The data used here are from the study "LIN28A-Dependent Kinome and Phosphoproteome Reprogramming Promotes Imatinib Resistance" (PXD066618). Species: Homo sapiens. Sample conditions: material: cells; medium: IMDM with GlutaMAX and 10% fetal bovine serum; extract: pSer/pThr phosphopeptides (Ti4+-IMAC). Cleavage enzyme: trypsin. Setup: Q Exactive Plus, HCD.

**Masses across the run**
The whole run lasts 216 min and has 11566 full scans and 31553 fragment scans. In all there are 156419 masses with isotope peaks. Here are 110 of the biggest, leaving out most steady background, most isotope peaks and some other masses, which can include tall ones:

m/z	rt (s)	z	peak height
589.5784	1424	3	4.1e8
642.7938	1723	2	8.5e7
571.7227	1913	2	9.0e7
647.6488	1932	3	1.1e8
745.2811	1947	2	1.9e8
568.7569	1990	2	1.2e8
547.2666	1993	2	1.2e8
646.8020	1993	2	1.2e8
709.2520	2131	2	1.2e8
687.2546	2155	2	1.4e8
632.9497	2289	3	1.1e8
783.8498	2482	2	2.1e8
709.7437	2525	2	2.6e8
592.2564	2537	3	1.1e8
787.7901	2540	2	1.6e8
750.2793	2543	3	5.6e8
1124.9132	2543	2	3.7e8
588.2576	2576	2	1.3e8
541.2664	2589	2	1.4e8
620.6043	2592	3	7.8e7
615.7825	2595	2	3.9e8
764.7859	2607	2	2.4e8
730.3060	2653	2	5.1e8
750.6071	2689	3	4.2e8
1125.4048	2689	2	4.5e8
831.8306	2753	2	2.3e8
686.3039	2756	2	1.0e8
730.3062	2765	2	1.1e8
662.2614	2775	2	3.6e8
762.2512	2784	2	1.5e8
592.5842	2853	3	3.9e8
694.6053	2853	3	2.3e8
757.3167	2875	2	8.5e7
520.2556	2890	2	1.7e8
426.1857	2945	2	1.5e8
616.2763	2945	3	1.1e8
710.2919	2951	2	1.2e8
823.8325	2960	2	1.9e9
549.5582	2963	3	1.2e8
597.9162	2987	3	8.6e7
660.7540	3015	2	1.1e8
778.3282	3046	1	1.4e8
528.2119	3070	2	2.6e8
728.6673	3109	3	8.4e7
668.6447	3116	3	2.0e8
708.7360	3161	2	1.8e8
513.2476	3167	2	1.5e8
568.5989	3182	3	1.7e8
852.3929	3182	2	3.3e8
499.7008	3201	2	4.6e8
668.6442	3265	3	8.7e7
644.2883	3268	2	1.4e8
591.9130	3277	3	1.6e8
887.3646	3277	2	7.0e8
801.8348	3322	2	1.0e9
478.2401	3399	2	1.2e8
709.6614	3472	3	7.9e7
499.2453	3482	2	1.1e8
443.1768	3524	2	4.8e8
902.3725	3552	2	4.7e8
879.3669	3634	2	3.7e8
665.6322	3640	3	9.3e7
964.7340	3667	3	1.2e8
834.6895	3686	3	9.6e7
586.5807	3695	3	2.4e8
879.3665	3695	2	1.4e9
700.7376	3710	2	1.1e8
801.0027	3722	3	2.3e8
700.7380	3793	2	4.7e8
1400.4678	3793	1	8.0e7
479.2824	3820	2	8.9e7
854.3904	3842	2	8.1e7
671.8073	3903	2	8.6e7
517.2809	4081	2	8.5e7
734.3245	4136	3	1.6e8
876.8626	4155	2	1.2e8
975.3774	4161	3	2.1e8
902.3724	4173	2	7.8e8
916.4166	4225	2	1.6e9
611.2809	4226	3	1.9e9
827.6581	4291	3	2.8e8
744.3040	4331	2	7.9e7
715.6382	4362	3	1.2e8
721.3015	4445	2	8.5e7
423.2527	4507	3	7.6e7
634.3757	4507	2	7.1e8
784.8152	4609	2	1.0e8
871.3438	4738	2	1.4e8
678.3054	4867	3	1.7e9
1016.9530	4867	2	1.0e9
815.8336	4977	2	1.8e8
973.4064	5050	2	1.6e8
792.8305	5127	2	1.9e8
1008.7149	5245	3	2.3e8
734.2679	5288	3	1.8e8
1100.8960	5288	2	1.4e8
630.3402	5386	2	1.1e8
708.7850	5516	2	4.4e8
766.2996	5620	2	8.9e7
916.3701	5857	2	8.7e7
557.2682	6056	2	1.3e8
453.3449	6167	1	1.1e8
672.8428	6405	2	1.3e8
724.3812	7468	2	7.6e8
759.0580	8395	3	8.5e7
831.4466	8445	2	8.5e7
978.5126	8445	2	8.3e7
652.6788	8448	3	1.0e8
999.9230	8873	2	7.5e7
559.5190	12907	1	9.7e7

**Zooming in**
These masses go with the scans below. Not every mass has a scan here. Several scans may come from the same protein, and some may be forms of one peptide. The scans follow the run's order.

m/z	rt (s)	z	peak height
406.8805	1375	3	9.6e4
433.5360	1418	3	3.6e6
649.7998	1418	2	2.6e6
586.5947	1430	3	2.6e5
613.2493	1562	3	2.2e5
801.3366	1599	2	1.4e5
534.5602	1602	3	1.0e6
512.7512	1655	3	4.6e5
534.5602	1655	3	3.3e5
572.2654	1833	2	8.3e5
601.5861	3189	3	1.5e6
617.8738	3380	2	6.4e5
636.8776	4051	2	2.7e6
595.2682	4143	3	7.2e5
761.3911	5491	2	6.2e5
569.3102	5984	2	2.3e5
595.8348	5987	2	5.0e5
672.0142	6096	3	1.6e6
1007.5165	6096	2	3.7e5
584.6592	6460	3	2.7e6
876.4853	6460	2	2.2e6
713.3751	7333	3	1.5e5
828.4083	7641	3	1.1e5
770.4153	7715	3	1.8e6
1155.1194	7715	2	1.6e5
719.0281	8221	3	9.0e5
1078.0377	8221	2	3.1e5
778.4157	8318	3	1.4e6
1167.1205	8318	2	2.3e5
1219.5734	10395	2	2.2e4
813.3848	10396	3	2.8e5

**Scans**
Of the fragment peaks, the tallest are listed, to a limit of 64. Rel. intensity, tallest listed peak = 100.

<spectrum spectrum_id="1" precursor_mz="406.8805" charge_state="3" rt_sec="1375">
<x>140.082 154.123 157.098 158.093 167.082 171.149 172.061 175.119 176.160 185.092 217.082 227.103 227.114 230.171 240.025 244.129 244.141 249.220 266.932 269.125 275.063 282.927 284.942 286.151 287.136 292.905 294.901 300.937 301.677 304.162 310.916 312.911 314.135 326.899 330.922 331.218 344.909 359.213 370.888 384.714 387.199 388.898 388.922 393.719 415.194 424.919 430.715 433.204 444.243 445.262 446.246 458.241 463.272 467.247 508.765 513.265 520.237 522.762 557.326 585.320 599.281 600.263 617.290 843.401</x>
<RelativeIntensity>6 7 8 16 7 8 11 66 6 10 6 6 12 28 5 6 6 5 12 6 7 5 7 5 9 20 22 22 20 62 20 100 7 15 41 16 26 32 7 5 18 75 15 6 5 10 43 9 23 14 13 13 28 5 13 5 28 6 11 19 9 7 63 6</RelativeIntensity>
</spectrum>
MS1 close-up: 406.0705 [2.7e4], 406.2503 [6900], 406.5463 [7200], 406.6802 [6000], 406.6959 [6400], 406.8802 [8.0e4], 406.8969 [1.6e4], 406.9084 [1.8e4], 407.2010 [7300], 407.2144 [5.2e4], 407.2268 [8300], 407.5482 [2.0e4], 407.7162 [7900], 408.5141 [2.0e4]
Peaks accounted for: 157.098 is int(PS-CO) | 158.093 is y1-NH3 | 167.082 is int(PS-H2O) | 175.119 is y1 | 185.092 is int(PS) | 217.082 is int(SE) | 230.171 is cleaved tag | 244.141 is int(SR) | 286.151 is y2-H2O | 287.136 is y2-NH3 | 301.677 is b3^2 | 304.162 is y2 | 314.135 is int(PSE) | 331.218 is a1 | 359.213 is b1 | 384.714 is b5-H2O^2 | 387.199 is y6^2 | 393.719 is b5^2 | 415.194 is y3-H2O | 430.715 is y7^2 | 433.204 is y3 | 446.246 is b2 | 458.241 is b6^2 | 520.237 is y4 | 522.762 is b7^2 | 585.320 is b3-NH3 | 599.281 is y5-H2O | 600.263 is y5-NH3 | 617.290 is y5 | 843.401 is y7-NH3
Peptide call: (+229.16)-ESRPSEER
Probability correct: 99%
Protein: Eukaryotic translation initiation factor 3 subunit A (EIF3A, Q14152)

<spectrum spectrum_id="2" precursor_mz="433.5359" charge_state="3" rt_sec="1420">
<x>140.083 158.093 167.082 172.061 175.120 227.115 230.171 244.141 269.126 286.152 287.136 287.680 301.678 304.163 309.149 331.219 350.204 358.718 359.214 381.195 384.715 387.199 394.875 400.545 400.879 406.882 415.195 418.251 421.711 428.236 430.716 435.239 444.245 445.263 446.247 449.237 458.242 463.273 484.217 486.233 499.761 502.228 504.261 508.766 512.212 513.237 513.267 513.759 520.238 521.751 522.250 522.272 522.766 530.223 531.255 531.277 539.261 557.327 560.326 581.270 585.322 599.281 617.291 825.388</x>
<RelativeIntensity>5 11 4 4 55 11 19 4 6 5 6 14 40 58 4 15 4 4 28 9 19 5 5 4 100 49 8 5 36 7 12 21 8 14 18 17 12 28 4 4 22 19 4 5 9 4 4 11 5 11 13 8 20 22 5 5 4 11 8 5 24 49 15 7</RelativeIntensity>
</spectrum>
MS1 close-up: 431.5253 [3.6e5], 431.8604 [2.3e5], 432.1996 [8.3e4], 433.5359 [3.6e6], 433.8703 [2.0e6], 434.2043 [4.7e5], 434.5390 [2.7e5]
Relative to scan 1, the neutral mass is about 79.97 Da heavier. Shared peaks include scan 1's b1, b2, b3^2, y1 and y2.
Peaks accounted for: 158.093 is y1-NH3 | 175.120 is y1 | 230.171 is cleaved tag | 244.141 is int(SR) | 286.152 is y2-H2O | 287.136 is y2-NH3 | 301.678 is b3^2 | 304.163 is y2 | 331.219 is a1 | 350.204 is b4^2 | 359.214 is b1 | 384.715 is b5-H3PO4^2 | 400.879 is precursor-H3PO4^3 | 415.195 is y3-H2O | 418.251 is a2 | 421.711 is y7-H3PO4^2 | 428.236 is b2-H2O | 446.247 is b2 | 449.237 is b6-H3PO4^2 | 502.228 is y4-H3PO4 | 513.759 is b7-H3PO4^2 | 585.322 is b3-NH3 | 599.281 is y5-H3PO4
Peptide call: (+229.16)-ESRPS(+79.97)EER
Probability correct: 95%
Protein: Eukaryotic translation initiation factor 3 subunit A (EIF3A, Q14152)

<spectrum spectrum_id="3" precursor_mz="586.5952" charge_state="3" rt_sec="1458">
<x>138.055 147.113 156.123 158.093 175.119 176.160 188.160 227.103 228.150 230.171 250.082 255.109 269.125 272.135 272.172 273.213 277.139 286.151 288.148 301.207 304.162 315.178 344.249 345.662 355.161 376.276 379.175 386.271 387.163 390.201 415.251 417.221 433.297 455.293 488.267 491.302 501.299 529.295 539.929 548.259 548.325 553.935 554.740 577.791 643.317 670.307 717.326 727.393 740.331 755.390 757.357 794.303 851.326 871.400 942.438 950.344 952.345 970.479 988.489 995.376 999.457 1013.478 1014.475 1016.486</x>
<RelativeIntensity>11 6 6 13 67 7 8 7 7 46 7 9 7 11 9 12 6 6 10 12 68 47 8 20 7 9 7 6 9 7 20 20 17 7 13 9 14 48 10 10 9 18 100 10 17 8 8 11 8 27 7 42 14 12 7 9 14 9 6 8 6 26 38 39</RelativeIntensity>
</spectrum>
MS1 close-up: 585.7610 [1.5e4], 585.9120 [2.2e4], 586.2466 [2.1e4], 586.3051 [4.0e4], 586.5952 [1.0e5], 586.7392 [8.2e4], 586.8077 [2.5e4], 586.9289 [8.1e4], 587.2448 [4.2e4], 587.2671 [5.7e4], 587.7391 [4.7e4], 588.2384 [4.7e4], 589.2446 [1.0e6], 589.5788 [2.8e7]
Peaks accounted for: 158.093 is y1-NH3 | 175.119 is y1 | 228.150 is b2-H3PO4^2 | 230.171 is cleaved tag | 277.139 is b2^2 | 286.151 is y2-H2O | 288.148 is y4^2 | 304.162 is y2 | 345.662 is y5^2 | 386.271 is b1 | 387.163 is int(DDR) | 455.293 is b2-H3PO4 | 553.935 is precursor-H3PO4^3 | 970.479 is b7-H3PO4
Peptide call: (+229.16)-RS(+79.97)PSSEDDRDER
Probability correct: 95%
Protein: Katanin p80 WD40 repeat-containing subunit B1 (KATNB1, Q9BVA0)
Apparently also in the isolation window: (+229.16)-ANNPEQNR [z=2] - 415.251 is b2 | 417.221 is y3 | 529.295 is b3 | 643.317 is y5 | 755.390 is b5 | 757.357 is y6 | 871.400 is y7

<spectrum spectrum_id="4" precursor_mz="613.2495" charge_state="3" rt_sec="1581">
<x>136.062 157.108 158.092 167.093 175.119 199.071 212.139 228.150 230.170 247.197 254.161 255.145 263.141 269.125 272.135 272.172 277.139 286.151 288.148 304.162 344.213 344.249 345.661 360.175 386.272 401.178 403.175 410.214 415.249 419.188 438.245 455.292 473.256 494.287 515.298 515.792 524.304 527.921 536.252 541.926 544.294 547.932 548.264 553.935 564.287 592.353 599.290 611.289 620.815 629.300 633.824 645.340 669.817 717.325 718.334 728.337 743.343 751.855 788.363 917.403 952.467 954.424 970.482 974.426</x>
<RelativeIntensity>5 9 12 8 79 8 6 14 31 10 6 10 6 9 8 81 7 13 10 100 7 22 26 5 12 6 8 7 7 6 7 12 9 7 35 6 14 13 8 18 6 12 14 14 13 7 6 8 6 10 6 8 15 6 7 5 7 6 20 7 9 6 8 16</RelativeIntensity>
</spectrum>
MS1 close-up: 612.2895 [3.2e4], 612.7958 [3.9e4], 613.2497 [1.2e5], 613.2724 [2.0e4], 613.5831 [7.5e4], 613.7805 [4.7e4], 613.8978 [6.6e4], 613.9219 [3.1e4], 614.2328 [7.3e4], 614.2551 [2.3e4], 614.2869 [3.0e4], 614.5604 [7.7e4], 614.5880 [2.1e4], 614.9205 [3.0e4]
Relative to scan 3, the neutral mass is about 79.96 Da heavier. The peaks in common include that scan's b1, b2^2, y1, y2, y4^2 and y5^2.
Peaks accounted for: 157.108 is y1-H2O | 158.092 is y1-NH3 | 175.119 is y1 | 228.150 is b2-H3PO4^2 | 230.170 is cleaved tag | 277.139 is b2^2 | 286.151 is y2-H2O | 288.148 is y4^2 | 304.162 is y2 | 345.661 is y5^2 | 360.175 is b4-H3PO4^2 | 386.272 is b1 | 401.178 is y3-H2O | 403.175 is y6^2 | 419.188 is y3 | 455.292 is b2-H3PO4
Peptide call: (+229.16)-RS(+79.97)PS(+79.97)SEDDRDER
Probability correct: 80%
Other possibilities: (+229.16)-RS(+79.97)PSS(+79.97)EDDRDER, 15%
Protein: Katanin p80 WD40 repeat-containing subunit B1 (KATNB1, Q9BVA0)

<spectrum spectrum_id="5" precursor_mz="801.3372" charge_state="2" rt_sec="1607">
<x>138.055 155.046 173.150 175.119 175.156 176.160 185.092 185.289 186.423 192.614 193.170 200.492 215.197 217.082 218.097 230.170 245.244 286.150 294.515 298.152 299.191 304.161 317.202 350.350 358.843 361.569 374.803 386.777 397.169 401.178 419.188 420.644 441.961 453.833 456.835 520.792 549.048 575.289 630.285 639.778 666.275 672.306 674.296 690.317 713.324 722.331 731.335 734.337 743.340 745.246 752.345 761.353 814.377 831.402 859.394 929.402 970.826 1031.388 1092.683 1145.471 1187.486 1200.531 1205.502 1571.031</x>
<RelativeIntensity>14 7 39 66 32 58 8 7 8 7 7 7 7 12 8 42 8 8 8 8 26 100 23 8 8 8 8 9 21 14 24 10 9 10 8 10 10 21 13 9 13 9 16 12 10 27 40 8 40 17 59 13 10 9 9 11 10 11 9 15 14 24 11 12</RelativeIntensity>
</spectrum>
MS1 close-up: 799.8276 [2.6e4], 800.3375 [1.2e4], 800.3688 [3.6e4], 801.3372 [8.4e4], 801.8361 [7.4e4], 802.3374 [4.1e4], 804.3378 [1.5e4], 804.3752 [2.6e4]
Peaks accounted for: 175.119 is y1 | 230.170 is cleaved tag | 286.150 is y2-H2O | 304.161 is y2 | 397.169 is b1 | 401.178 is y3-H2O | 419.188 is y3 | 575.289 is y4 | 672.306 is y5-H2O | 690.317 is y5 | 752.345 is precursor-H3PO4^2 | 814.377 is b6-H3PO4 | 929.402 is b7-H3PO4 | 1187.486 is y10-H2O | 1200.531 is b9-H3PO4 | 1205.502 is y10
Peptide call: (+229.16)-S(+79.97)PSSEDDRDER
Probability correct: 90%
Protein: Katanin p80 WD40 repeat-containing subunit B1 (KATNB1, Q9BVA0)

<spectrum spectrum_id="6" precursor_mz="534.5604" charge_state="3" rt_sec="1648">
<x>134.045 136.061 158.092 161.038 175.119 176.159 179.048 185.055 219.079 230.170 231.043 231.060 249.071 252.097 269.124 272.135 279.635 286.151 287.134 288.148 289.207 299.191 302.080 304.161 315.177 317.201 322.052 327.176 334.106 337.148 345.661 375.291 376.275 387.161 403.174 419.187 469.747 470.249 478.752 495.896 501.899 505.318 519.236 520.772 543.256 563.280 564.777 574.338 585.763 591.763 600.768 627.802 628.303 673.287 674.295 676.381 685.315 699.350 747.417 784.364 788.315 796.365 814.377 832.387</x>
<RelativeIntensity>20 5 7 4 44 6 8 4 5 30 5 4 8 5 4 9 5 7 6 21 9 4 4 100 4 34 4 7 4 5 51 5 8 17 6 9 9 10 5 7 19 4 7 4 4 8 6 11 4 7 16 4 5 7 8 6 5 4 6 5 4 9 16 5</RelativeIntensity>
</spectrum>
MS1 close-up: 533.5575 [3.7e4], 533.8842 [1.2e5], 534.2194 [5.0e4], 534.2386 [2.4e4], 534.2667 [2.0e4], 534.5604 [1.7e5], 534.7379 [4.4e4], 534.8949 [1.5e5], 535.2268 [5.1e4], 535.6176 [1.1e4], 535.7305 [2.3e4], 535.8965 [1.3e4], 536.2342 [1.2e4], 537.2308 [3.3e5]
Peaks accounted for: 158.092 is y1-NH3 | 175.119 is y1 | 230.170 is cleaved tag | 231.060 is int(DD) | 272.135 is int(DR) | 279.635 is y4-NH3^2 | 286.151 is y2-H2O | 287.134 is y2-NH3 | 288.148 is y4^2 | 289.207 is a1 | 304.161 is y2 | 317.201 is b1 | 337.148 is y5-NH3^2 | 345.661 is y5^2 | 387.161 is int(DDR) | 403.174 is y6^2 | 419.187 is y3 | 501.899 is precursor-H3PO4^3 | 543.256 is b8-H3PO4^2 | 600.768 is b9-H3PO4^2 | 673.287 is y5-NH3 | 699.350 is b5-H3PO4 | 788.315 is y6-NH3 | 814.377 is b6-H3PO4
Peptide call: (+229.16)-SPS(+79.97)SEDDRDER
Probability correct: 45%
Other possibilities: (+229.16)-SPSS(+79.97)EDDRDER, 40%; (+229.16)-S(+79.97)PSSEDDRDER, 15%
Protein: Katanin p80 WD40 repeat-containing subunit B1 (KATNB1, Q9BVA0)

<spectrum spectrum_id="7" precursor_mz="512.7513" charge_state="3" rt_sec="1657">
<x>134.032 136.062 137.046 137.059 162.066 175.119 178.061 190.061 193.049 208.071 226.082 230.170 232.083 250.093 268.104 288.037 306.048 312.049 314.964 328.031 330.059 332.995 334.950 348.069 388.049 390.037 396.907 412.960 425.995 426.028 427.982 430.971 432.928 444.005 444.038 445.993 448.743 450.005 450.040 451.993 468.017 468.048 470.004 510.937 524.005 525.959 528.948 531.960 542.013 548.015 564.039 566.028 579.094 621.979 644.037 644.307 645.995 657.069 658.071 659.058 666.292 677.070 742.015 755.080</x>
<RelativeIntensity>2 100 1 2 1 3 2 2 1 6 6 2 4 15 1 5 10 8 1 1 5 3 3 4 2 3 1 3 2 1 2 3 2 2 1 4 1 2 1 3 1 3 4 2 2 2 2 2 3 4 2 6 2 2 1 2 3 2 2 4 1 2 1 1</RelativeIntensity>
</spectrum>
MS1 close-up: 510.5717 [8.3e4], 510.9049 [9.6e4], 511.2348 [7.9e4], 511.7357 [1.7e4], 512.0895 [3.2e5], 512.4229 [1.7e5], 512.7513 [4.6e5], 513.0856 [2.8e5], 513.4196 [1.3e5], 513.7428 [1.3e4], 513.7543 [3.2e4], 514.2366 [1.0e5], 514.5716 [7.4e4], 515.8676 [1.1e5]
Peaks accounted for: no ion series assigned
Peptide call: not identified

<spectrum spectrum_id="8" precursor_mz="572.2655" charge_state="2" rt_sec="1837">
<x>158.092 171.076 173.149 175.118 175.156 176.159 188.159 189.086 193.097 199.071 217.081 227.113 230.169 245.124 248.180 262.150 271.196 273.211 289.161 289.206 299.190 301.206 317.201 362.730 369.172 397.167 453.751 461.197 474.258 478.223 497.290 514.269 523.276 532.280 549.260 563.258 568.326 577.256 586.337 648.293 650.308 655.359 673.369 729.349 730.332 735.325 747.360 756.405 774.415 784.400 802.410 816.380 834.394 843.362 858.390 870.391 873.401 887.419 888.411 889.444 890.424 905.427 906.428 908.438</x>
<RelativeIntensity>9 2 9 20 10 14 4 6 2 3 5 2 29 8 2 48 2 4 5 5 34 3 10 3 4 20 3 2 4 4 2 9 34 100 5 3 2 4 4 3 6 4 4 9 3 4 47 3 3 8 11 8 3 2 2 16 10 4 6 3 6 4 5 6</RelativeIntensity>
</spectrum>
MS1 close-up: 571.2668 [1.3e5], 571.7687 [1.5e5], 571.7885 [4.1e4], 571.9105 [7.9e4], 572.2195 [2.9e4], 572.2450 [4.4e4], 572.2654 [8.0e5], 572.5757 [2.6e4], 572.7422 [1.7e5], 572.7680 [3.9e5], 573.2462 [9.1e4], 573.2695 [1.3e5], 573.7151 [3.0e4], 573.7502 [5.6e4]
Peaks accounted for: 158.092 is y1-NH3 | 175.118 is y1 | 230.169 is cleaved tag | 245.124 is y2-NH3 | 262.150 is y2 | 369.172 is a1 | 397.167 is b1 | 461.197 is y4-NH3 | 478.223 is y4 | 497.290 is b3-H3PO4 | 523.276 is precursor-H3PO4^2 | 549.260 is y5 | 563.258 is precursor-H2O^2 | 568.326 is b4-H3PO4 | 577.256 is b3-H2O | 648.293 is b4-H2O | 650.308 is y6 | 655.359 is b5-H3PO4 | 729.349 is y7-H2O | 730.332 is y7-NH3 | 735.325 is b5-H2O | 747.360 is y7 | 784.400 is b6-H3PO4
Peptide call: (+229.16)-S(+79.97)PTASESR
Probability correct: 99%
Protein: Folliculin (FLCN, Q8NFG4)

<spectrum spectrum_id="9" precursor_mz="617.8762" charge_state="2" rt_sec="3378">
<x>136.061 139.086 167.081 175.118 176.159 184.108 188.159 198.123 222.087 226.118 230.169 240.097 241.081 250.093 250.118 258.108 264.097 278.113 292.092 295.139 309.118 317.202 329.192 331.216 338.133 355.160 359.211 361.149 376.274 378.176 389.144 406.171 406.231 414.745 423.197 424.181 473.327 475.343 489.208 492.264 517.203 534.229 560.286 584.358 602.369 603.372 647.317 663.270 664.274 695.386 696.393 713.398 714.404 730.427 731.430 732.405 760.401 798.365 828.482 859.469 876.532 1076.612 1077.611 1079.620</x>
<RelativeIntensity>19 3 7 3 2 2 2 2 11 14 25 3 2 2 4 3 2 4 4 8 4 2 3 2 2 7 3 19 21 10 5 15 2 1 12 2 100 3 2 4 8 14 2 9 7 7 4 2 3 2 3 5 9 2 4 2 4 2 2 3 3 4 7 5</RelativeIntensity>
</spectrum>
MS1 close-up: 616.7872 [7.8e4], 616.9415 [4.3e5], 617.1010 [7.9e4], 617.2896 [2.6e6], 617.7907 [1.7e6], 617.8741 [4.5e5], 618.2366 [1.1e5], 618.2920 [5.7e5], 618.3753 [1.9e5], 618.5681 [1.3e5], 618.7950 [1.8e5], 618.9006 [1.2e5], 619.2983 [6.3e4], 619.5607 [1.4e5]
Peaks accounted for: 230.169 is cleaved tag | 331.216 is a1 | 359.211 is b1 | 376.274 is y1 | 475.343 is y2 | 560.286 is b3 | 647.317 is b4 | 732.405 is a5 | 760.401 is b5 | 859.469 is b6 | 876.532 is y6
Peptide call: (+229.16)-ESNSIVK(+229.16)
Probability correct: 45%
Other possibilities: (+229.16)-ENSSLVK(+229.16), 40%
Protein: Coatomer subunit beta' (COPB2, P35606), if the peptide is right

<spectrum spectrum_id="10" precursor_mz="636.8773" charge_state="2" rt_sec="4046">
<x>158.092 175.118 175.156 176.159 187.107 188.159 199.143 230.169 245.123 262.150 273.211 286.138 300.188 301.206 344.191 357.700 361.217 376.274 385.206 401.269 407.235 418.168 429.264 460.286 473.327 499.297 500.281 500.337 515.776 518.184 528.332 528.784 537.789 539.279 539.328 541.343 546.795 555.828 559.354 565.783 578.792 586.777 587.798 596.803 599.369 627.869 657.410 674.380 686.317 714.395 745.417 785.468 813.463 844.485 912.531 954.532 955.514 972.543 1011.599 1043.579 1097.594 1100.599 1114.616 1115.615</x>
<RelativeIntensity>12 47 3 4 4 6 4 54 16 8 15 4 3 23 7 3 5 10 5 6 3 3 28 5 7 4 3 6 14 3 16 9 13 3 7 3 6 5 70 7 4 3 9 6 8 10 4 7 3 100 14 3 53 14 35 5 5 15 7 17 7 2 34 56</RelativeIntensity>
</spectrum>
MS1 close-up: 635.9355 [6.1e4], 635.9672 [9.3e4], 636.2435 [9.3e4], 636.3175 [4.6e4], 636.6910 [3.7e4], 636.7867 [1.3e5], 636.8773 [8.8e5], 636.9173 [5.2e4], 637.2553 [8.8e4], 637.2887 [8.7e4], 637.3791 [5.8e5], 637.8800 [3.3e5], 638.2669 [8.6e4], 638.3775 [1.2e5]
Peaks accounted for: 158.092 is y1-NH3 | 175.118 is y1 | 187.107 is int(VS) | 199.143 is int(VV) | 230.169 is cleaved tag | 245.123 is y2-NH3 | 262.150 is y2 | 273.211 is a1 | 286.138 is int(VAD) | 301.206 is b1 | 344.191 is y3-NH3 | 361.217 is y3 | 385.206 is int(VADV) | 401.269 is a2 | 429.264 is b2 | 460.286 is y4 | 500.337 is a3 | 528.332 is b3 | 541.343 is y5-H2O | 559.354 is y5 | 599.369 is b4 | 627.869 is precursor-H2O^2 | 674.380 is y6 | 714.395 is b5 | 745.417 is y7 | 785.468 is a6 | 813.463 is b6 | 844.485 is y8 | 912.531 is b7 | 954.532 is y9-H2O | 955.514 is y9-NH3 | 972.543 is y9 | 1011.599 is b8
Peptide call: (+229.16)-AQVADVVVSR
Probability correct: 99%
Protein: Fatty acid synthase (FASN, P49327)

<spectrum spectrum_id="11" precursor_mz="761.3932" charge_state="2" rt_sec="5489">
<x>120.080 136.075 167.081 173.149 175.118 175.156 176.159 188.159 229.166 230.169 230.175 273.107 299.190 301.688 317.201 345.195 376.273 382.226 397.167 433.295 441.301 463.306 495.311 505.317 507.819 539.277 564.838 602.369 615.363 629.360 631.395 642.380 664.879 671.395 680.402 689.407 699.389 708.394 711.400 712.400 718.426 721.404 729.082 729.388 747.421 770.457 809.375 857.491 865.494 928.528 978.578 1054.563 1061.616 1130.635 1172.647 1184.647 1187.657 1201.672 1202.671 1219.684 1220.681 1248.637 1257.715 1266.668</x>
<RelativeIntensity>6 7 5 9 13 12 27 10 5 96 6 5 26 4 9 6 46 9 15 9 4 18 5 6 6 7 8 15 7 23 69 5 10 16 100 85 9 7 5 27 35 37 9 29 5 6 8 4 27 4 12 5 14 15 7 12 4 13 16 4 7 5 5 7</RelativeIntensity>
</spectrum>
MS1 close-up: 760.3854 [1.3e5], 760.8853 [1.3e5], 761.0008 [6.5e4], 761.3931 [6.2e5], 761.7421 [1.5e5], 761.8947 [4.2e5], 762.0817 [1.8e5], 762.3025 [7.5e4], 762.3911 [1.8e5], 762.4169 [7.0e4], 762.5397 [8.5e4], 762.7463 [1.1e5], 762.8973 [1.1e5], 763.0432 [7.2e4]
Peaks accounted for: 120.080 is F immonium | 230.169 is cleaved tag | 376.273 is y1 | 397.167 is b1 | 463.306 is y2 | 631.395 is y4 | 712.400 is precursor-H3PO4^2 | 718.426 is y5 | 729.388 is precursor-CH4SO^2 | 865.494 is y6 | 978.578 is y7 | 1061.616 is y8-CH4SO
Peptide call: (+229.16)-S(+79.97)M(+15.99)IFSPASK(+229.16)
Probability correct: 99%
Protein: Stromal interaction molecule 2 (STIM2, Q9P246)

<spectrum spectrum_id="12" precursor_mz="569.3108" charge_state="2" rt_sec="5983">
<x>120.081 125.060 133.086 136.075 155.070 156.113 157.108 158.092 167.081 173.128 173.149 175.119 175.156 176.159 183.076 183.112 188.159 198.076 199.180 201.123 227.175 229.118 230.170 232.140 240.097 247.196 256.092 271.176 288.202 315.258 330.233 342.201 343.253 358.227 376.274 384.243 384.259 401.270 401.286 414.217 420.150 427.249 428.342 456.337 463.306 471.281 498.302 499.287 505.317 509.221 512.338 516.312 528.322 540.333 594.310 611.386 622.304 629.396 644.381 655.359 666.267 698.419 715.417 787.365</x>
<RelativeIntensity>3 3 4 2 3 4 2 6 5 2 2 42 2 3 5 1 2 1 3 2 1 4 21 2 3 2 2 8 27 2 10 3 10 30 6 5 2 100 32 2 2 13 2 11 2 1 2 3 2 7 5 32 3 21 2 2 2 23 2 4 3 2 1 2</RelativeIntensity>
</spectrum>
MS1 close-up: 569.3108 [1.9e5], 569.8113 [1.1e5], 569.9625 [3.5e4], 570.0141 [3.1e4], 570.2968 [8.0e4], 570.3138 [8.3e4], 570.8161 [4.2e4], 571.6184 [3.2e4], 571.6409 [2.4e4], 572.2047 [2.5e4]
Peaks accounted for: 157.108 is y1-H2O | 158.092 is y1-NH3 | 175.119 is y1 | 199.180 is int(LL-CO) | 201.123 is int(LD-CO) | 227.175 is int(LL) | 229.118 is int(LD) | 230.170 is cleaved tag | 271.176 is y2-NH3 | 288.202 is y2 | 330.233 is a1 | 342.201 is int(LDL) | 358.227 is b1 | 384.259 is y3-NH3 | 401.286 is y3 | 498.302 is y4-H2O | 499.287 is y4-NH3 | 509.221 is b2 | 516.312 is y4 | 594.310 is a3 | 611.386 is y5-H2O | 622.304 is b3 | 629.396 is y5
Peptide call: (+229.16)-QC(+47.98)LDLLR
Probability correct: 90%
Protein: Eukaryotic translation initiation factor 3 subunit A (EIF3A, Q14152)

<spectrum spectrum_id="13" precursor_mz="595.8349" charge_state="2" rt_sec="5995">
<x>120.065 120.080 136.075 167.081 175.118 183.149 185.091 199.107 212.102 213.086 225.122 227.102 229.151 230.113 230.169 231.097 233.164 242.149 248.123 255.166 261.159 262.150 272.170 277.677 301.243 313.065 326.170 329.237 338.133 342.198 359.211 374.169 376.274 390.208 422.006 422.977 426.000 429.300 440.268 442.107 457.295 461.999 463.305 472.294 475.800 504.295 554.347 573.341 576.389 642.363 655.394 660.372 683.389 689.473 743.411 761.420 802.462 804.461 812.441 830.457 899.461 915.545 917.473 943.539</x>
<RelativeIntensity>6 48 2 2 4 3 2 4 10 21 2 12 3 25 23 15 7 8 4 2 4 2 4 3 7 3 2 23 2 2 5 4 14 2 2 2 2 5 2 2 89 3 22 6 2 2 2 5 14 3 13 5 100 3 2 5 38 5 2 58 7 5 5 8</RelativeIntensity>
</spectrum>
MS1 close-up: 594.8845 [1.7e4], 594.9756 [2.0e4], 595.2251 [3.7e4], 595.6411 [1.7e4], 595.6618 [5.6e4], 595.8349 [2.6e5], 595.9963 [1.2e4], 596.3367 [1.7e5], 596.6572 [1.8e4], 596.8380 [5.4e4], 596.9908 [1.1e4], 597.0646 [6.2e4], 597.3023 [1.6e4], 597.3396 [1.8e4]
Peaks accounted for: 120.065 is y1 | 120.080 is F immonium | 199.107 is int(PE-CO) | 227.102 is int(PE) | 230.113 is y2-H2O | 230.169 is cleaved tag | 231.097 is y2-NH3 | 233.164 is int(FL-CO) | 242.149 is int(LQ) | 248.123 is y2 | 261.159 is int(FL) | 301.243 is a1 | 329.237 is b1 | 374.169 is int(PEF) | 429.300 is a2 | 440.268 is b2-NH3 | 457.295 is b2 | 554.347 is b3 | 655.394 is a4 | 683.389 is b4 | 802.462 is a5 | 812.441 is b5-H2O | 830.457 is b5 | 915.545 is a6 | 943.539 is b6
Peptide call: (+229.16)-VQPEFLQT
Probability correct: 99%
Protein: Exosome complex component CSL4 (EXOSC1, Q9Y3B2)

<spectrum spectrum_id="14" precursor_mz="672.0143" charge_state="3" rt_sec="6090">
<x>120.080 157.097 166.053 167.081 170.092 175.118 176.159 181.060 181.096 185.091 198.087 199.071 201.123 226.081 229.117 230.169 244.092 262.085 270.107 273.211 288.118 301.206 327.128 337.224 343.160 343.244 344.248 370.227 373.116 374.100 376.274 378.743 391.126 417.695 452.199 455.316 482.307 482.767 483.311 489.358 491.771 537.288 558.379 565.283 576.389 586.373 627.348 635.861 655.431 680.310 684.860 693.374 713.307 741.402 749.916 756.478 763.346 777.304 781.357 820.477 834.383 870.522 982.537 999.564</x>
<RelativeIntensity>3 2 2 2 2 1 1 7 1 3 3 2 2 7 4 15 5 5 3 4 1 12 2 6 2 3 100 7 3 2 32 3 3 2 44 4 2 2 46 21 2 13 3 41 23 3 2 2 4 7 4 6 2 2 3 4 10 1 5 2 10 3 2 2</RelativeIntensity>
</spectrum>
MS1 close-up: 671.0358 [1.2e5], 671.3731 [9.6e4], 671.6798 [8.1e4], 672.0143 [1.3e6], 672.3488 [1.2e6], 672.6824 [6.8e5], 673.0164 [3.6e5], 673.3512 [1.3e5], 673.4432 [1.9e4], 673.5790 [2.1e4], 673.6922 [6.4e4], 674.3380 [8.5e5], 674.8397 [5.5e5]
Peaks accounted for: 157.097 is int(PS-CO) | 167.081 is int(PS-H2O) | 185.091 is int(PS) | 201.123 is int(SL) | 226.081 is int(EN-H2O) | 229.117 is int(LD) | 230.169 is cleaved tag | 244.092 is int(EN) | 262.085 is int(NM(+15.99)) | 270.107 is int(DTA-H2O) | 273.211 is a1 | 288.118 is int(DTA) | 301.206 is b1 | 337.224 is y4^2 | 343.160 is int(VEN) | 373.116 is int(ENM(+15.99)-H2O) | 376.274 is y1 | 391.126 is int(ENM(+15.99)) | 452.199 is b2 | 489.358 is y2 | 537.288 is a3 | 558.379 is y3-H2O | 565.283 is b3 | 576.389 is y3 | 655.431 is y4-H2O | 680.310 is b4 | 756.478 is y5-CH4SO | 763.346 is b5-H2O | 781.357 is b5 | 820.477 is y5 | 834.383 is b6-H2O | 870.522 is y6-CH4SO | 999.564 is y7-CH4SO
Peptide call: (+229.16)-AC(+47.98)LDTAVENM(+15.99)PSLK(+229.16)
Probability correct: 90%
Protein: Fatty acid synthase (FASN, P49327)

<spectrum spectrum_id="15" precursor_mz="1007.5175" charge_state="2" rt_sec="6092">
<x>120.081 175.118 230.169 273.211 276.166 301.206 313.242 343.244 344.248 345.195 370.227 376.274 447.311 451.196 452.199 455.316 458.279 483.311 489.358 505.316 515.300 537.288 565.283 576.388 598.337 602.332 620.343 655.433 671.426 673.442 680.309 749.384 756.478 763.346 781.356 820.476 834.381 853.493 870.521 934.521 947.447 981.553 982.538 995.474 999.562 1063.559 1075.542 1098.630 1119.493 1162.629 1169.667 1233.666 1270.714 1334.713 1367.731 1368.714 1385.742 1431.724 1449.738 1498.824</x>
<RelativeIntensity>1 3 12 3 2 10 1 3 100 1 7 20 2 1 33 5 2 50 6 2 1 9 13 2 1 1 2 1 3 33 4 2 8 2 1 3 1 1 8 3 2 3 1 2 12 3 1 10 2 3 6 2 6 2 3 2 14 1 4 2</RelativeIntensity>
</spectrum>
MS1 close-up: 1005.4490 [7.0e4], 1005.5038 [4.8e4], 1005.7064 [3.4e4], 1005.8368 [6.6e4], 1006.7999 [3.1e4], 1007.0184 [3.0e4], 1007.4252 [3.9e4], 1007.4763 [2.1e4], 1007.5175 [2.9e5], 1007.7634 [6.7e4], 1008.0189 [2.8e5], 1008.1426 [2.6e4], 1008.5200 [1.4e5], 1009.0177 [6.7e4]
The same neutral mass as scan 14, at another charge and at about the same time. Recurring here: that scan's b2, b3, b4, b5, y1, y2, y3 and y5.
Peaks accounted for: 230.169 is cleaved tag | 273.211 is a1 | 301.206 is b1 | 376.274 is y1 | 452.199 is b2 | 489.358 is y2 | 537.288 is a3 | 565.283 is b3 | 576.388 is y3 | 655.433 is y4-H2O | 673.442 is y4 | 680.309 is b4 | 756.478 is y5-CH4SO | 763.346 is b5-H2O | 781.356 is b5 | 820.476 is y5 | 834.381 is b6-H2O | 870.521 is y6-CH4SO | 934.521 is y6 | 999.562 is y7-CH4SO | 1063.559 is y7 | 1098.630 is y8-CH4SO | 1162.629 is y8 | 1169.667 is y9-CH4SO | 1233.666 is y9 | 1270.714 is y10-CH4SO | 1334.713 is y10 | 1385.742 is y11-CH4SO | 1431.724 is y11-H2O | 1449.738 is y11 | 1498.824 is y12-CH4SO
Peptide call: (+229.16)-AC(+47.98)LDTAVENM(+15.99)PSLK(+229.16)
Probability correct: 90%
Protein: Fatty acid synthase (FASN, P49327)

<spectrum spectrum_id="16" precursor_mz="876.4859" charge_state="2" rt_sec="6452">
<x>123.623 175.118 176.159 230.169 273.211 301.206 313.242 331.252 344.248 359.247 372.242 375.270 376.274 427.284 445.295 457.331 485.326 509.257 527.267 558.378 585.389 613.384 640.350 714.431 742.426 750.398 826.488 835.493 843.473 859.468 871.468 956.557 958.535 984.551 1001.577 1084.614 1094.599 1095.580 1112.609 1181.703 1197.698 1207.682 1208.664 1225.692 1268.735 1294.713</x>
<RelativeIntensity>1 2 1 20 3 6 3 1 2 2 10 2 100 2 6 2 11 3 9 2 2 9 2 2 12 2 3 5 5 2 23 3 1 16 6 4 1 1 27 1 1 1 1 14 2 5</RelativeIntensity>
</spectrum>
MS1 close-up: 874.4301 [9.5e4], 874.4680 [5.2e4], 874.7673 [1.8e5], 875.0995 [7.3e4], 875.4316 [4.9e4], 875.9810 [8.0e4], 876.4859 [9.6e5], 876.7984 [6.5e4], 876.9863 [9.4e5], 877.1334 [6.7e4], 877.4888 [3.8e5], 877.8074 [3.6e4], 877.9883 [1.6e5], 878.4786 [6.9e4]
Peaks accounted for: 230.169 is cleaved tag | 273.211 is a1 | 301.206 is b1 | 344.248 is a2 | 359.247 is y1-NH3 | 372.242 is b2 | 376.274 is y1 | 457.331 is a3 | 485.326 is b3 | 509.257 is y2-H2O | 527.267 is y2 | 585.389 is a4 | 613.384 is b4 | 640.350 is y3 | 714.431 is a5 | 742.426 is b5 | 750.398 is y4-H2O | 843.473 is a6 | 871.468 is b6 | 956.557 is a7 | 984.551 is b7 | 1084.614 is a8 | 1094.599 is b8-H2O | 1095.580 is b8-NH3 | 1112.609 is b8 | 1197.698 is a9 | 1207.682 is b9-H2O | 1208.664 is b9-NH3 | 1225.692 is b9
Peptide call: (+229.16)-AALQEELQLC(+47.98)K(+229.16)
Probability correct: 90%
Protein: Fatty acid synthase (FASN, P49327)

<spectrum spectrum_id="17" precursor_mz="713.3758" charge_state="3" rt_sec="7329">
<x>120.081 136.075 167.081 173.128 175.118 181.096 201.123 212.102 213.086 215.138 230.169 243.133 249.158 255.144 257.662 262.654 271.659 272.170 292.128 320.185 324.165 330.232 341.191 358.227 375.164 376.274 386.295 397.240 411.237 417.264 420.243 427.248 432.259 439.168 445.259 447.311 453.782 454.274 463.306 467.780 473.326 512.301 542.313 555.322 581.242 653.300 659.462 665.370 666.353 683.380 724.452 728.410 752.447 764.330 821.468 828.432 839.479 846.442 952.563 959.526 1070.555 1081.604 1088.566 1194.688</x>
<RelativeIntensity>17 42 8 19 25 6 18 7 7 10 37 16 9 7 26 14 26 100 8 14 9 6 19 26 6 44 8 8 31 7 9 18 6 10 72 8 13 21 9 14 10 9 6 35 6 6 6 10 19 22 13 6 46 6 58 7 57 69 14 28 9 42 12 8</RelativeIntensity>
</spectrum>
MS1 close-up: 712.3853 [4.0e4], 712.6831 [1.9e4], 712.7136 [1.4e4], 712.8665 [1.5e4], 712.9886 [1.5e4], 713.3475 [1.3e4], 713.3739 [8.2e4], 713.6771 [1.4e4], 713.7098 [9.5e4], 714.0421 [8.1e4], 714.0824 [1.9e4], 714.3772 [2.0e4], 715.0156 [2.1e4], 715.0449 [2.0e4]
Peaks accounted for: 136.075 is Y immonium | 173.128 is int(LS-CO) | 175.118 is y1 | 201.123 is int(LS) | 215.138 is int(TL) | 230.169 is cleaved tag | 243.133 is int(LE) | 255.144 is y2-NH3 | 272.170 is y2 | 292.128 is int(YQ) | 330.232 is a1 | 341.191 is y3-H3PO4 | 358.227 is b1 | 417.264 is a2 | 427.248 is b2-H2O | 439.168 is y3 | 445.259 is b2 | 454.274 is y4-H3PO4 | 542.313 is b3 | 555.322 is y5-H3PO4 | 653.300 is y5 | 683.380 is y6-H3PO4 | 724.452 is a5 | 752.447 is b5 | 764.330 is y6-NH3 | 821.468 is b6-H2O | 839.479 is b6 | 846.442 is y7-H3PO4 | 952.563 is b7 | 959.526 is y8-H3PO4 | 1081.604 is b8 | 1088.566 is y9-H3PO4 | 1194.688 is b9
Peptide call: (+229.16)-QSPPLSLEIYQTLS(+79.97)PR
Probability correct: 99%
Protein: Stromal interaction molecule 2 (STIM2, Q9P246)

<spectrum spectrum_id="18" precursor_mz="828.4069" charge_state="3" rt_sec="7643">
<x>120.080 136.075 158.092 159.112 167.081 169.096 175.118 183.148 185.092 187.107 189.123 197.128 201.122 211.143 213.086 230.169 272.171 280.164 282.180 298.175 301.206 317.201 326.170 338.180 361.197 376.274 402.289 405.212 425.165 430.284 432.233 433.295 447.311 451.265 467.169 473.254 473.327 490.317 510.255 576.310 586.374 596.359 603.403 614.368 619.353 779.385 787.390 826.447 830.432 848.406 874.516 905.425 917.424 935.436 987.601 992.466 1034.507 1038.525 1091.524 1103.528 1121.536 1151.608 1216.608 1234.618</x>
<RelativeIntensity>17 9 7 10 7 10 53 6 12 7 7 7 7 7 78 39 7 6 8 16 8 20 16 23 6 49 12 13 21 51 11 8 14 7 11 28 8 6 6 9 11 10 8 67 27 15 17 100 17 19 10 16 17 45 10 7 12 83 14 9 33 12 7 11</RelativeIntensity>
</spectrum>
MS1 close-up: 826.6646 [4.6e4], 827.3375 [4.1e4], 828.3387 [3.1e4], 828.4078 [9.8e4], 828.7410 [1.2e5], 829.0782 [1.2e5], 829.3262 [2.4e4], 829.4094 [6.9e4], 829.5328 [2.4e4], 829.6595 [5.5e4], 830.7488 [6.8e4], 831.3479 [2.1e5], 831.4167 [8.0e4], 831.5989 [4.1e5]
Peaks accounted for: 136.075 is Y immonium | 158.092 is y1-NH3 | 159.112 is int(SV-CO) | 167.081 is int(PS-H2O) | 169.096 is int(PA) | 175.118 is y1 | 183.148 is int(LP-CO) | 185.092 is int(PS) | 187.107 is int(SV) | 201.122 is int(LS) | 211.143 is int(LP) | 213.086 is int(PD) | 230.169 is cleaved tag | 280.164 is int(LPS-H2O) | 282.180 is int(PAL) | 298.175 is int(LPS) | 317.201 is b1 | 326.170 is int(PDI) | 338.180 is y2 | 402.289 is a2 | 425.165 is int(PDPD) | 430.284 is b2 | 451.265 is y3 | 586.374 is a4 | 596.359 is b4-H2O | 614.368 is b4 | 619.353 is y5 | 779.385 is y6 | 826.447 is b6 | 848.406 is y7-H3PO4 | 1034.507 is y9-H3PO4 | 1038.525 is b8 | 1121.536 is y10-H3PO4 | 1151.608 is b9 | 1234.618 is y11-H3PO4
Peptide call: (+229.16)-SLPSPDPDILSVSS(+79.97)C(+57.02)PALYR
Probability correct: 90%
Other possibilities: (+229.16)-SLPSPDPDILSVS(+79.97)SC(+57.02)PALYR, 10%
Protein: Stromal interaction molecule 2 (STIM2, Q9P246)

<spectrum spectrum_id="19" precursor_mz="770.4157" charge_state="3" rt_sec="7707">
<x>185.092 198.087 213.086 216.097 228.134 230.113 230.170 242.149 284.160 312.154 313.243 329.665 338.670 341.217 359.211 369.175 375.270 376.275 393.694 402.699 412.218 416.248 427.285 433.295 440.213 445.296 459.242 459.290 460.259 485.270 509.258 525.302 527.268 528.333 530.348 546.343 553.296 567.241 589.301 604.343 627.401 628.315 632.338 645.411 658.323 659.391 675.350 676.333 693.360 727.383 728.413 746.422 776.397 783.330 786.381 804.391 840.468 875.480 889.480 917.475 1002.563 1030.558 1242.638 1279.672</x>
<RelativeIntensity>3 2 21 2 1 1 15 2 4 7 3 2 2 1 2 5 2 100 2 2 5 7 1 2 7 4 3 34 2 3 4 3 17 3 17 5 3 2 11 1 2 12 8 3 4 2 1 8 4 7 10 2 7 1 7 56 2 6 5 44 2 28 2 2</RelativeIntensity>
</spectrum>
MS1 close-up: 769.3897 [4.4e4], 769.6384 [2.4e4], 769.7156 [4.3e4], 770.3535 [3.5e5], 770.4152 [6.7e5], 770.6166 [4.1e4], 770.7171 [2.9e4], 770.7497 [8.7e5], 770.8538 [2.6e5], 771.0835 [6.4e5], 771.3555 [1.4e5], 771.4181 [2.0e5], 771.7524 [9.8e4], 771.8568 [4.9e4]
Peaks accounted for: 185.092 is int(PD-CO) | 198.087 is int(SQ-H2O) | 213.086 is int(PD) | 216.097 is int(SQ) | 228.134 is int(VGA) | 230.170 is cleaved tag | 242.149 is int(QL) | 312.154 is int(PDV) | 341.217 is int(VGAI) | 359.211 is b1 | 369.175 is int(PDVG) | 376.275 is y1 | 440.213 is int(PDVGA) | 460.259 is b2 | 509.258 is y2-H2O | 527.268 is y2 | 553.296 is int(PDVGAI) | 589.301 is b3 | 628.315 is y3 | 658.323 is b4-H2O | 676.333 is b4 | 727.383 is y4 | 776.397 is a5 | 786.381 is b5-H2O | 804.391 is b5 | 840.468 is y5 | 889.480 is a6 | 917.475 is b6 | 1002.563 is a7 | 1030.558 is b7 | 1242.638 is b9 | 1279.672 is y10
Peptide call: (+229.16)-ETESQLLPDVGAIVTC(+47.98)K(+229.16)
Probability correct: 90%
Protein: Exosome complex component CSL4 (EXOSC1, Q9Y3B2)

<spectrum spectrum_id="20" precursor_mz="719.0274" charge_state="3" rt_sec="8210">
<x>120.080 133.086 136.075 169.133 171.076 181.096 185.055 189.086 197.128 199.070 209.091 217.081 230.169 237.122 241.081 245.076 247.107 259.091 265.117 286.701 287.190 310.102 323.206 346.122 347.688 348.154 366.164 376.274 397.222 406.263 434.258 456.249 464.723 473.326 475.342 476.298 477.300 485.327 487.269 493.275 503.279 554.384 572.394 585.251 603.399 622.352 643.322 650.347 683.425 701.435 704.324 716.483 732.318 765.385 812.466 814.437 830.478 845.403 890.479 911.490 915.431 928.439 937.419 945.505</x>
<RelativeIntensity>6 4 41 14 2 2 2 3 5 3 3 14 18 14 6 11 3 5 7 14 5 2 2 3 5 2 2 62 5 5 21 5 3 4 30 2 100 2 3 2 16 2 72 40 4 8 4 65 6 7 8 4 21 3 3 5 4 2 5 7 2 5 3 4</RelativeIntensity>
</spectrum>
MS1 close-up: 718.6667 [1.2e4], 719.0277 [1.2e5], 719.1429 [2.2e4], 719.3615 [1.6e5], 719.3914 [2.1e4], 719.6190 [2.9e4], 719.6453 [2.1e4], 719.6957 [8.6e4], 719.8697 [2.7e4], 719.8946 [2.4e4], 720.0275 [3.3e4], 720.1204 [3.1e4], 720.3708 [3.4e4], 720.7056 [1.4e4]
Peaks accounted for: 120.080 is F immonium | 136.075 is Y immonium | 169.133 is int(PV-CO) | 189.086 is int(TD-CO) | 197.128 is int(PV) | 199.070 is int(TD-H2O) | 217.081 is int(TD) | 230.169 is cleaved tag | 237.122 is int(TY-CO) | 241.081 is int(EE-H2O) | 245.076 is int(DE) | 247.107 is int(TY-H2O) | 259.091 is int(EE) | 265.117 is int(TY) | 286.701 is y3^2 | 287.190 is b1 | 346.122 is int(TDE) | 348.154 is int(TYT-H2O) | 366.164 is int(TYT) | 376.274 is y1 | 406.263 is a2 | 434.258 is b2 | 475.342 is y2 | 554.384 is y3-H2O | 572.394 is y3 | 585.251 is b3 | 683.425 is y4-H2O | 701.435 is y4 | 704.324 is a4 | 732.318 is b4 | 812.466 is y5-H2O | 830.478 is y5 | 845.403 is b5 | 928.439 is b6-H2O | 945.505 is y6
Peptide call: (+229.16)-GFC(+47.98)FITYTDEEPVK(+229.16)
Probability correct: 90%
Protein: Heterogeneous nuclear ribonucleoprotein D-like (HNRNPDL, O14979)

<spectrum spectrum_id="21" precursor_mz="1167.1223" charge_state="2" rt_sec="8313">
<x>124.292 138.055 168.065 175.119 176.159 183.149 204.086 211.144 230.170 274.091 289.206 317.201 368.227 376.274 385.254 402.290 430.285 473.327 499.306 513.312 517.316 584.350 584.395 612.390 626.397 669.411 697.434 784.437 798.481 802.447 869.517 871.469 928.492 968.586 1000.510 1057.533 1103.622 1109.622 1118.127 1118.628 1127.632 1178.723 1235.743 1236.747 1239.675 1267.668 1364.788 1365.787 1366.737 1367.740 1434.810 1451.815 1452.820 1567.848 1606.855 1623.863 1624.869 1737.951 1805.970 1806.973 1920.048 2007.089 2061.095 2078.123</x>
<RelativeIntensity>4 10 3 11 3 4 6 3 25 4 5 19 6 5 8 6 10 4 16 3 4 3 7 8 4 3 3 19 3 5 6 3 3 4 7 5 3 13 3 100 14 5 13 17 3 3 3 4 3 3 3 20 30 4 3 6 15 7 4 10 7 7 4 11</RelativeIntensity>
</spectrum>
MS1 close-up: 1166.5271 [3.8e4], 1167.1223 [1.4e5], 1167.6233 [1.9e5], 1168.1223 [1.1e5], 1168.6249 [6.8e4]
Peaks accounted for: 175.119 is y1 | 230.170 is cleaved tag | 289.206 is a1 | 317.201 is b1 | 368.227 is y3-NH3 | 385.254 is y3 | 402.290 is a2 | 430.285 is b2 | 499.306 is b3-H3PO4 | 513.312 is y4 | 584.350 is y5 | 612.390 is b4-H3PO4 | 669.411 is b5-H3PO4 | 697.434 is y6 | 784.437 is b6-H3PO4 | 798.481 is y7 | 869.517 is y8 | 871.469 is b7-H3PO4 | 968.586 is y9 | 1000.510 is b8-H3PO4 | 1057.533 is b9-H3PO4 | 1118.127 is precursor-H3PO4^2 | 1178.723 is y11 | 1235.743 is y12 | 1236.747 is y12 13C | 1267.668 is b11-H3PO4 | 1364.788 is y13 | 1365.787 is y13 13C | 1366.737 is b12-H3PO4 | 1367.740 is b12-H3PO4 13C | 1451.815 is y14 | 1452.820 is y14 13C | 1623.863 is y16 | 1805.970 is y18-H3PO4
Peptide call: (+229.16)-SIS(+79.97)LGDSEGPIVATLAQPLR
Probability correct: 99%
Protein: WD repeat-containing protein 62 (WDR62, O43379)

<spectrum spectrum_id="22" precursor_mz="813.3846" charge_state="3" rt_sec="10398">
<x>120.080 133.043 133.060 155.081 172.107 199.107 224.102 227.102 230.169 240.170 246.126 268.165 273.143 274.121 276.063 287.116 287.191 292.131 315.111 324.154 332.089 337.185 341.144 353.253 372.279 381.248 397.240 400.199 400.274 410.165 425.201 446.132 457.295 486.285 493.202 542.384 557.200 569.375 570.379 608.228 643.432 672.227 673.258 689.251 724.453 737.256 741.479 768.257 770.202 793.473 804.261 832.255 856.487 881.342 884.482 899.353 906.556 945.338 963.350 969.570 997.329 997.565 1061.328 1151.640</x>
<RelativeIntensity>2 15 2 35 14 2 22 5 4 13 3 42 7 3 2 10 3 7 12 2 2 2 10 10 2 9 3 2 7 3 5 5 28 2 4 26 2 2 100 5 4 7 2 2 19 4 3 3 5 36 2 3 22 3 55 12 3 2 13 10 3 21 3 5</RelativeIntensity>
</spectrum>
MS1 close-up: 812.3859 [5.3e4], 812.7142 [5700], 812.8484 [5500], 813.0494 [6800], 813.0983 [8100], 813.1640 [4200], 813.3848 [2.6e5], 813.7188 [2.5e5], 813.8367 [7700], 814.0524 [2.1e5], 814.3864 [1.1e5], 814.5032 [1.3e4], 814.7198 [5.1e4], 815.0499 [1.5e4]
Peaks accounted for: 133.043 is C(cam) immonium | 230.169 is cleaved tag | 268.165 is int(GLP) | 274.121 is y2-H2O | 287.191 is b1 | 292.131 is y2 | 315.111 is int(PGC(+57.02)) | 341.144 is int(PEN) | 372.279 is a2 | 381.248 is int(LGLP) | 400.274 is b2 | 457.295 is b3 | 542.384 is a4 | 570.379 is b4 | 724.453 is b6 | 737.256 is y6-H3PO4 | 770.202 is int(PENS(+79.97)M(+15.99)D) | 856.487 is a7 | 884.482 is b7 | 963.350 is y8-H3PO4 | 969.570 is a8 | 997.329 is y8-CH4SO | 997.565 is b8 | 1061.328 is y8 | 1151.640 is b10
Peptide call: (+229.16)-GLGLPGC(+57.02)IPGLLPENS(+79.97)M(+15.99)DC(+57.02)I
Probability correct: 99%
Protein: Histone chaperone ASF1B (ASF1B, Q9NVP2)

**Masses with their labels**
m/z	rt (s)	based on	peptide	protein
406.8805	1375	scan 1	(+229.16)-ESRPSEER	EIF3A
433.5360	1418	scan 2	(+229.16)-ESRPS(+79.97)EER	EIF3A
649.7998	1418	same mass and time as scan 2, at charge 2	(+229.16)-ESRPS(+79.97)EER	EIF3A
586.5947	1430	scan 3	(+229.16)-RS(+79.97)PSSEDDRDER	KATNB1
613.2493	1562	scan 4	(+229.16)-RS(+79.97)PS(+79.97)SEDDRDER (site uncertain)	KATNB1
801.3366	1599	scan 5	(+229.16)-S(+79.97)PSSEDDRDER	KATNB1
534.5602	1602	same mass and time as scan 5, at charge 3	(+229.16)-S(+79.97)PSSEDDRDER	KATNB1
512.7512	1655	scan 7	no label	-
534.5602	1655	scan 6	(+229.16)-SPS(+79.97)SEDDRDER (site uncertain)	KATNB1
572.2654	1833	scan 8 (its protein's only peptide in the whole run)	(+229.16)-S(+79.97)PTASESR	FLCN (rests on one peptide)
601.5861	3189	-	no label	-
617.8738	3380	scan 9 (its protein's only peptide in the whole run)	(+229.16)-ESNSIVK(+229.16) (only a guess)	COPB2, if the peptide is right (rests on one peptide)
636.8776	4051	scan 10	(+229.16)-AQVADVVVSR	FASN
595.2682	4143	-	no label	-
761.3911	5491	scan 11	(+229.16)-S(+79.97)M(+15.99)IFSPASK(+229.16)	STIM2
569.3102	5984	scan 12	(+229.16)-QC(+47.98)LDLLR	EIF3A
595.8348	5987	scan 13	(+229.16)-VQPEFLQT	EXOSC1
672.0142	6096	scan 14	(+229.16)-AC(+47.98)LDTAVENM(+15.99)PSLK(+229.16)	FASN
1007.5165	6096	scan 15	(+229.16)-AC(+47.98)LDTAVENM(+15.99)PSLK(+229.16)	FASN
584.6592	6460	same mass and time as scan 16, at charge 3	(+229.16)-AALQEELQLC(+47.98)K(+229.16)	FASN
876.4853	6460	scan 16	(+229.16)-AALQEELQLC(+47.98)K(+229.16)	FASN
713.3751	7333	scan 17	(+229.16)-QSPPLSLEIYQTLS(+79.97)PR	STIM2
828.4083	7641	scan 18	(+229.16)-SLPSPDPDILSVSS(+79.97)C(+57.02)PALYR (site uncertain)	STIM2
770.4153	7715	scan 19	(+229.16)-ETESQLLPDVGAIVTC(+47.98)K(+229.16)	EXOSC1
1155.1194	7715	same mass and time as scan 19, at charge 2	(+229.16)-ETESQLLPDVGAIVTC(+47.98)K(+229.16)	EXOSC1
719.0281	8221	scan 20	(+229.16)-GFC(+47.98)FITYTDEEPVK(+229.16)	HNRNPDL
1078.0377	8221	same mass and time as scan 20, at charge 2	(+229.16)-GFC(+47.98)FITYTDEEPVK(+229.16)	HNRNPDL
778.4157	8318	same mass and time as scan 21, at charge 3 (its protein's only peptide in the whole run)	(+229.16)-SIS(+79.97)LGDSEGPIVATLAQPLR	WDR62 (rests on one peptide)
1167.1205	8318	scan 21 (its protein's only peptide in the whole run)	(+229.16)-SIS(+79.97)LGDSEGPIVATLAQPLR	WDR62 (rests on one peptide)
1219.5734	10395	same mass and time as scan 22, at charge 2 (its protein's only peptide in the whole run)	(+229.16)-GLGLPGC(+57.02)IPGLLPENS(+79.97)M(+15.99)DC(+57.02)I	ASF1B (rests on one peptide)
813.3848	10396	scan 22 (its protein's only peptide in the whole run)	(+229.16)-GLGLPGC(+57.02)IPGLLPENS(+79.97)M(+15.99)DC(+57.02)I	ASF1B (rests on one peptide)

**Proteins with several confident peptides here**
- Scans 1, 2 and 12: 2 peptides of Eukaryotic translation initiation factor 3 subunit A (EIF3A, Q14152). These scans cover residues 159-165 and 1194-1201 of its 1382 residues.
- Scans 3, 4, 5 and 6: 2 peptides of Katanin p80 WD40 repeat-containing subunit B1 (KATNB1, Q9BVA0). These scans cover residues 359-370 of its 655 residues.
- Scans 10, 14, 15 and 16: 3 peptides of Fatty acid synthase (FASN, P49327). These scans cover residues 1073-1082, 1132-1142 and 1226-1239 of its 2511 residues.
- Scans 11, 17 and 18: 3 peptides of Stromal interaction molecule 2 (STIM2, Q9P246). These scans cover residues 553-572, 608-623 and 661-669 of its 746 residues.
- Scans 13 and 19: 2 peptides of Exosome complex component CSL4 (EXOSC1, Q9Y3B2). These scans cover residues 58-74 and 188-195 of its 195 residues.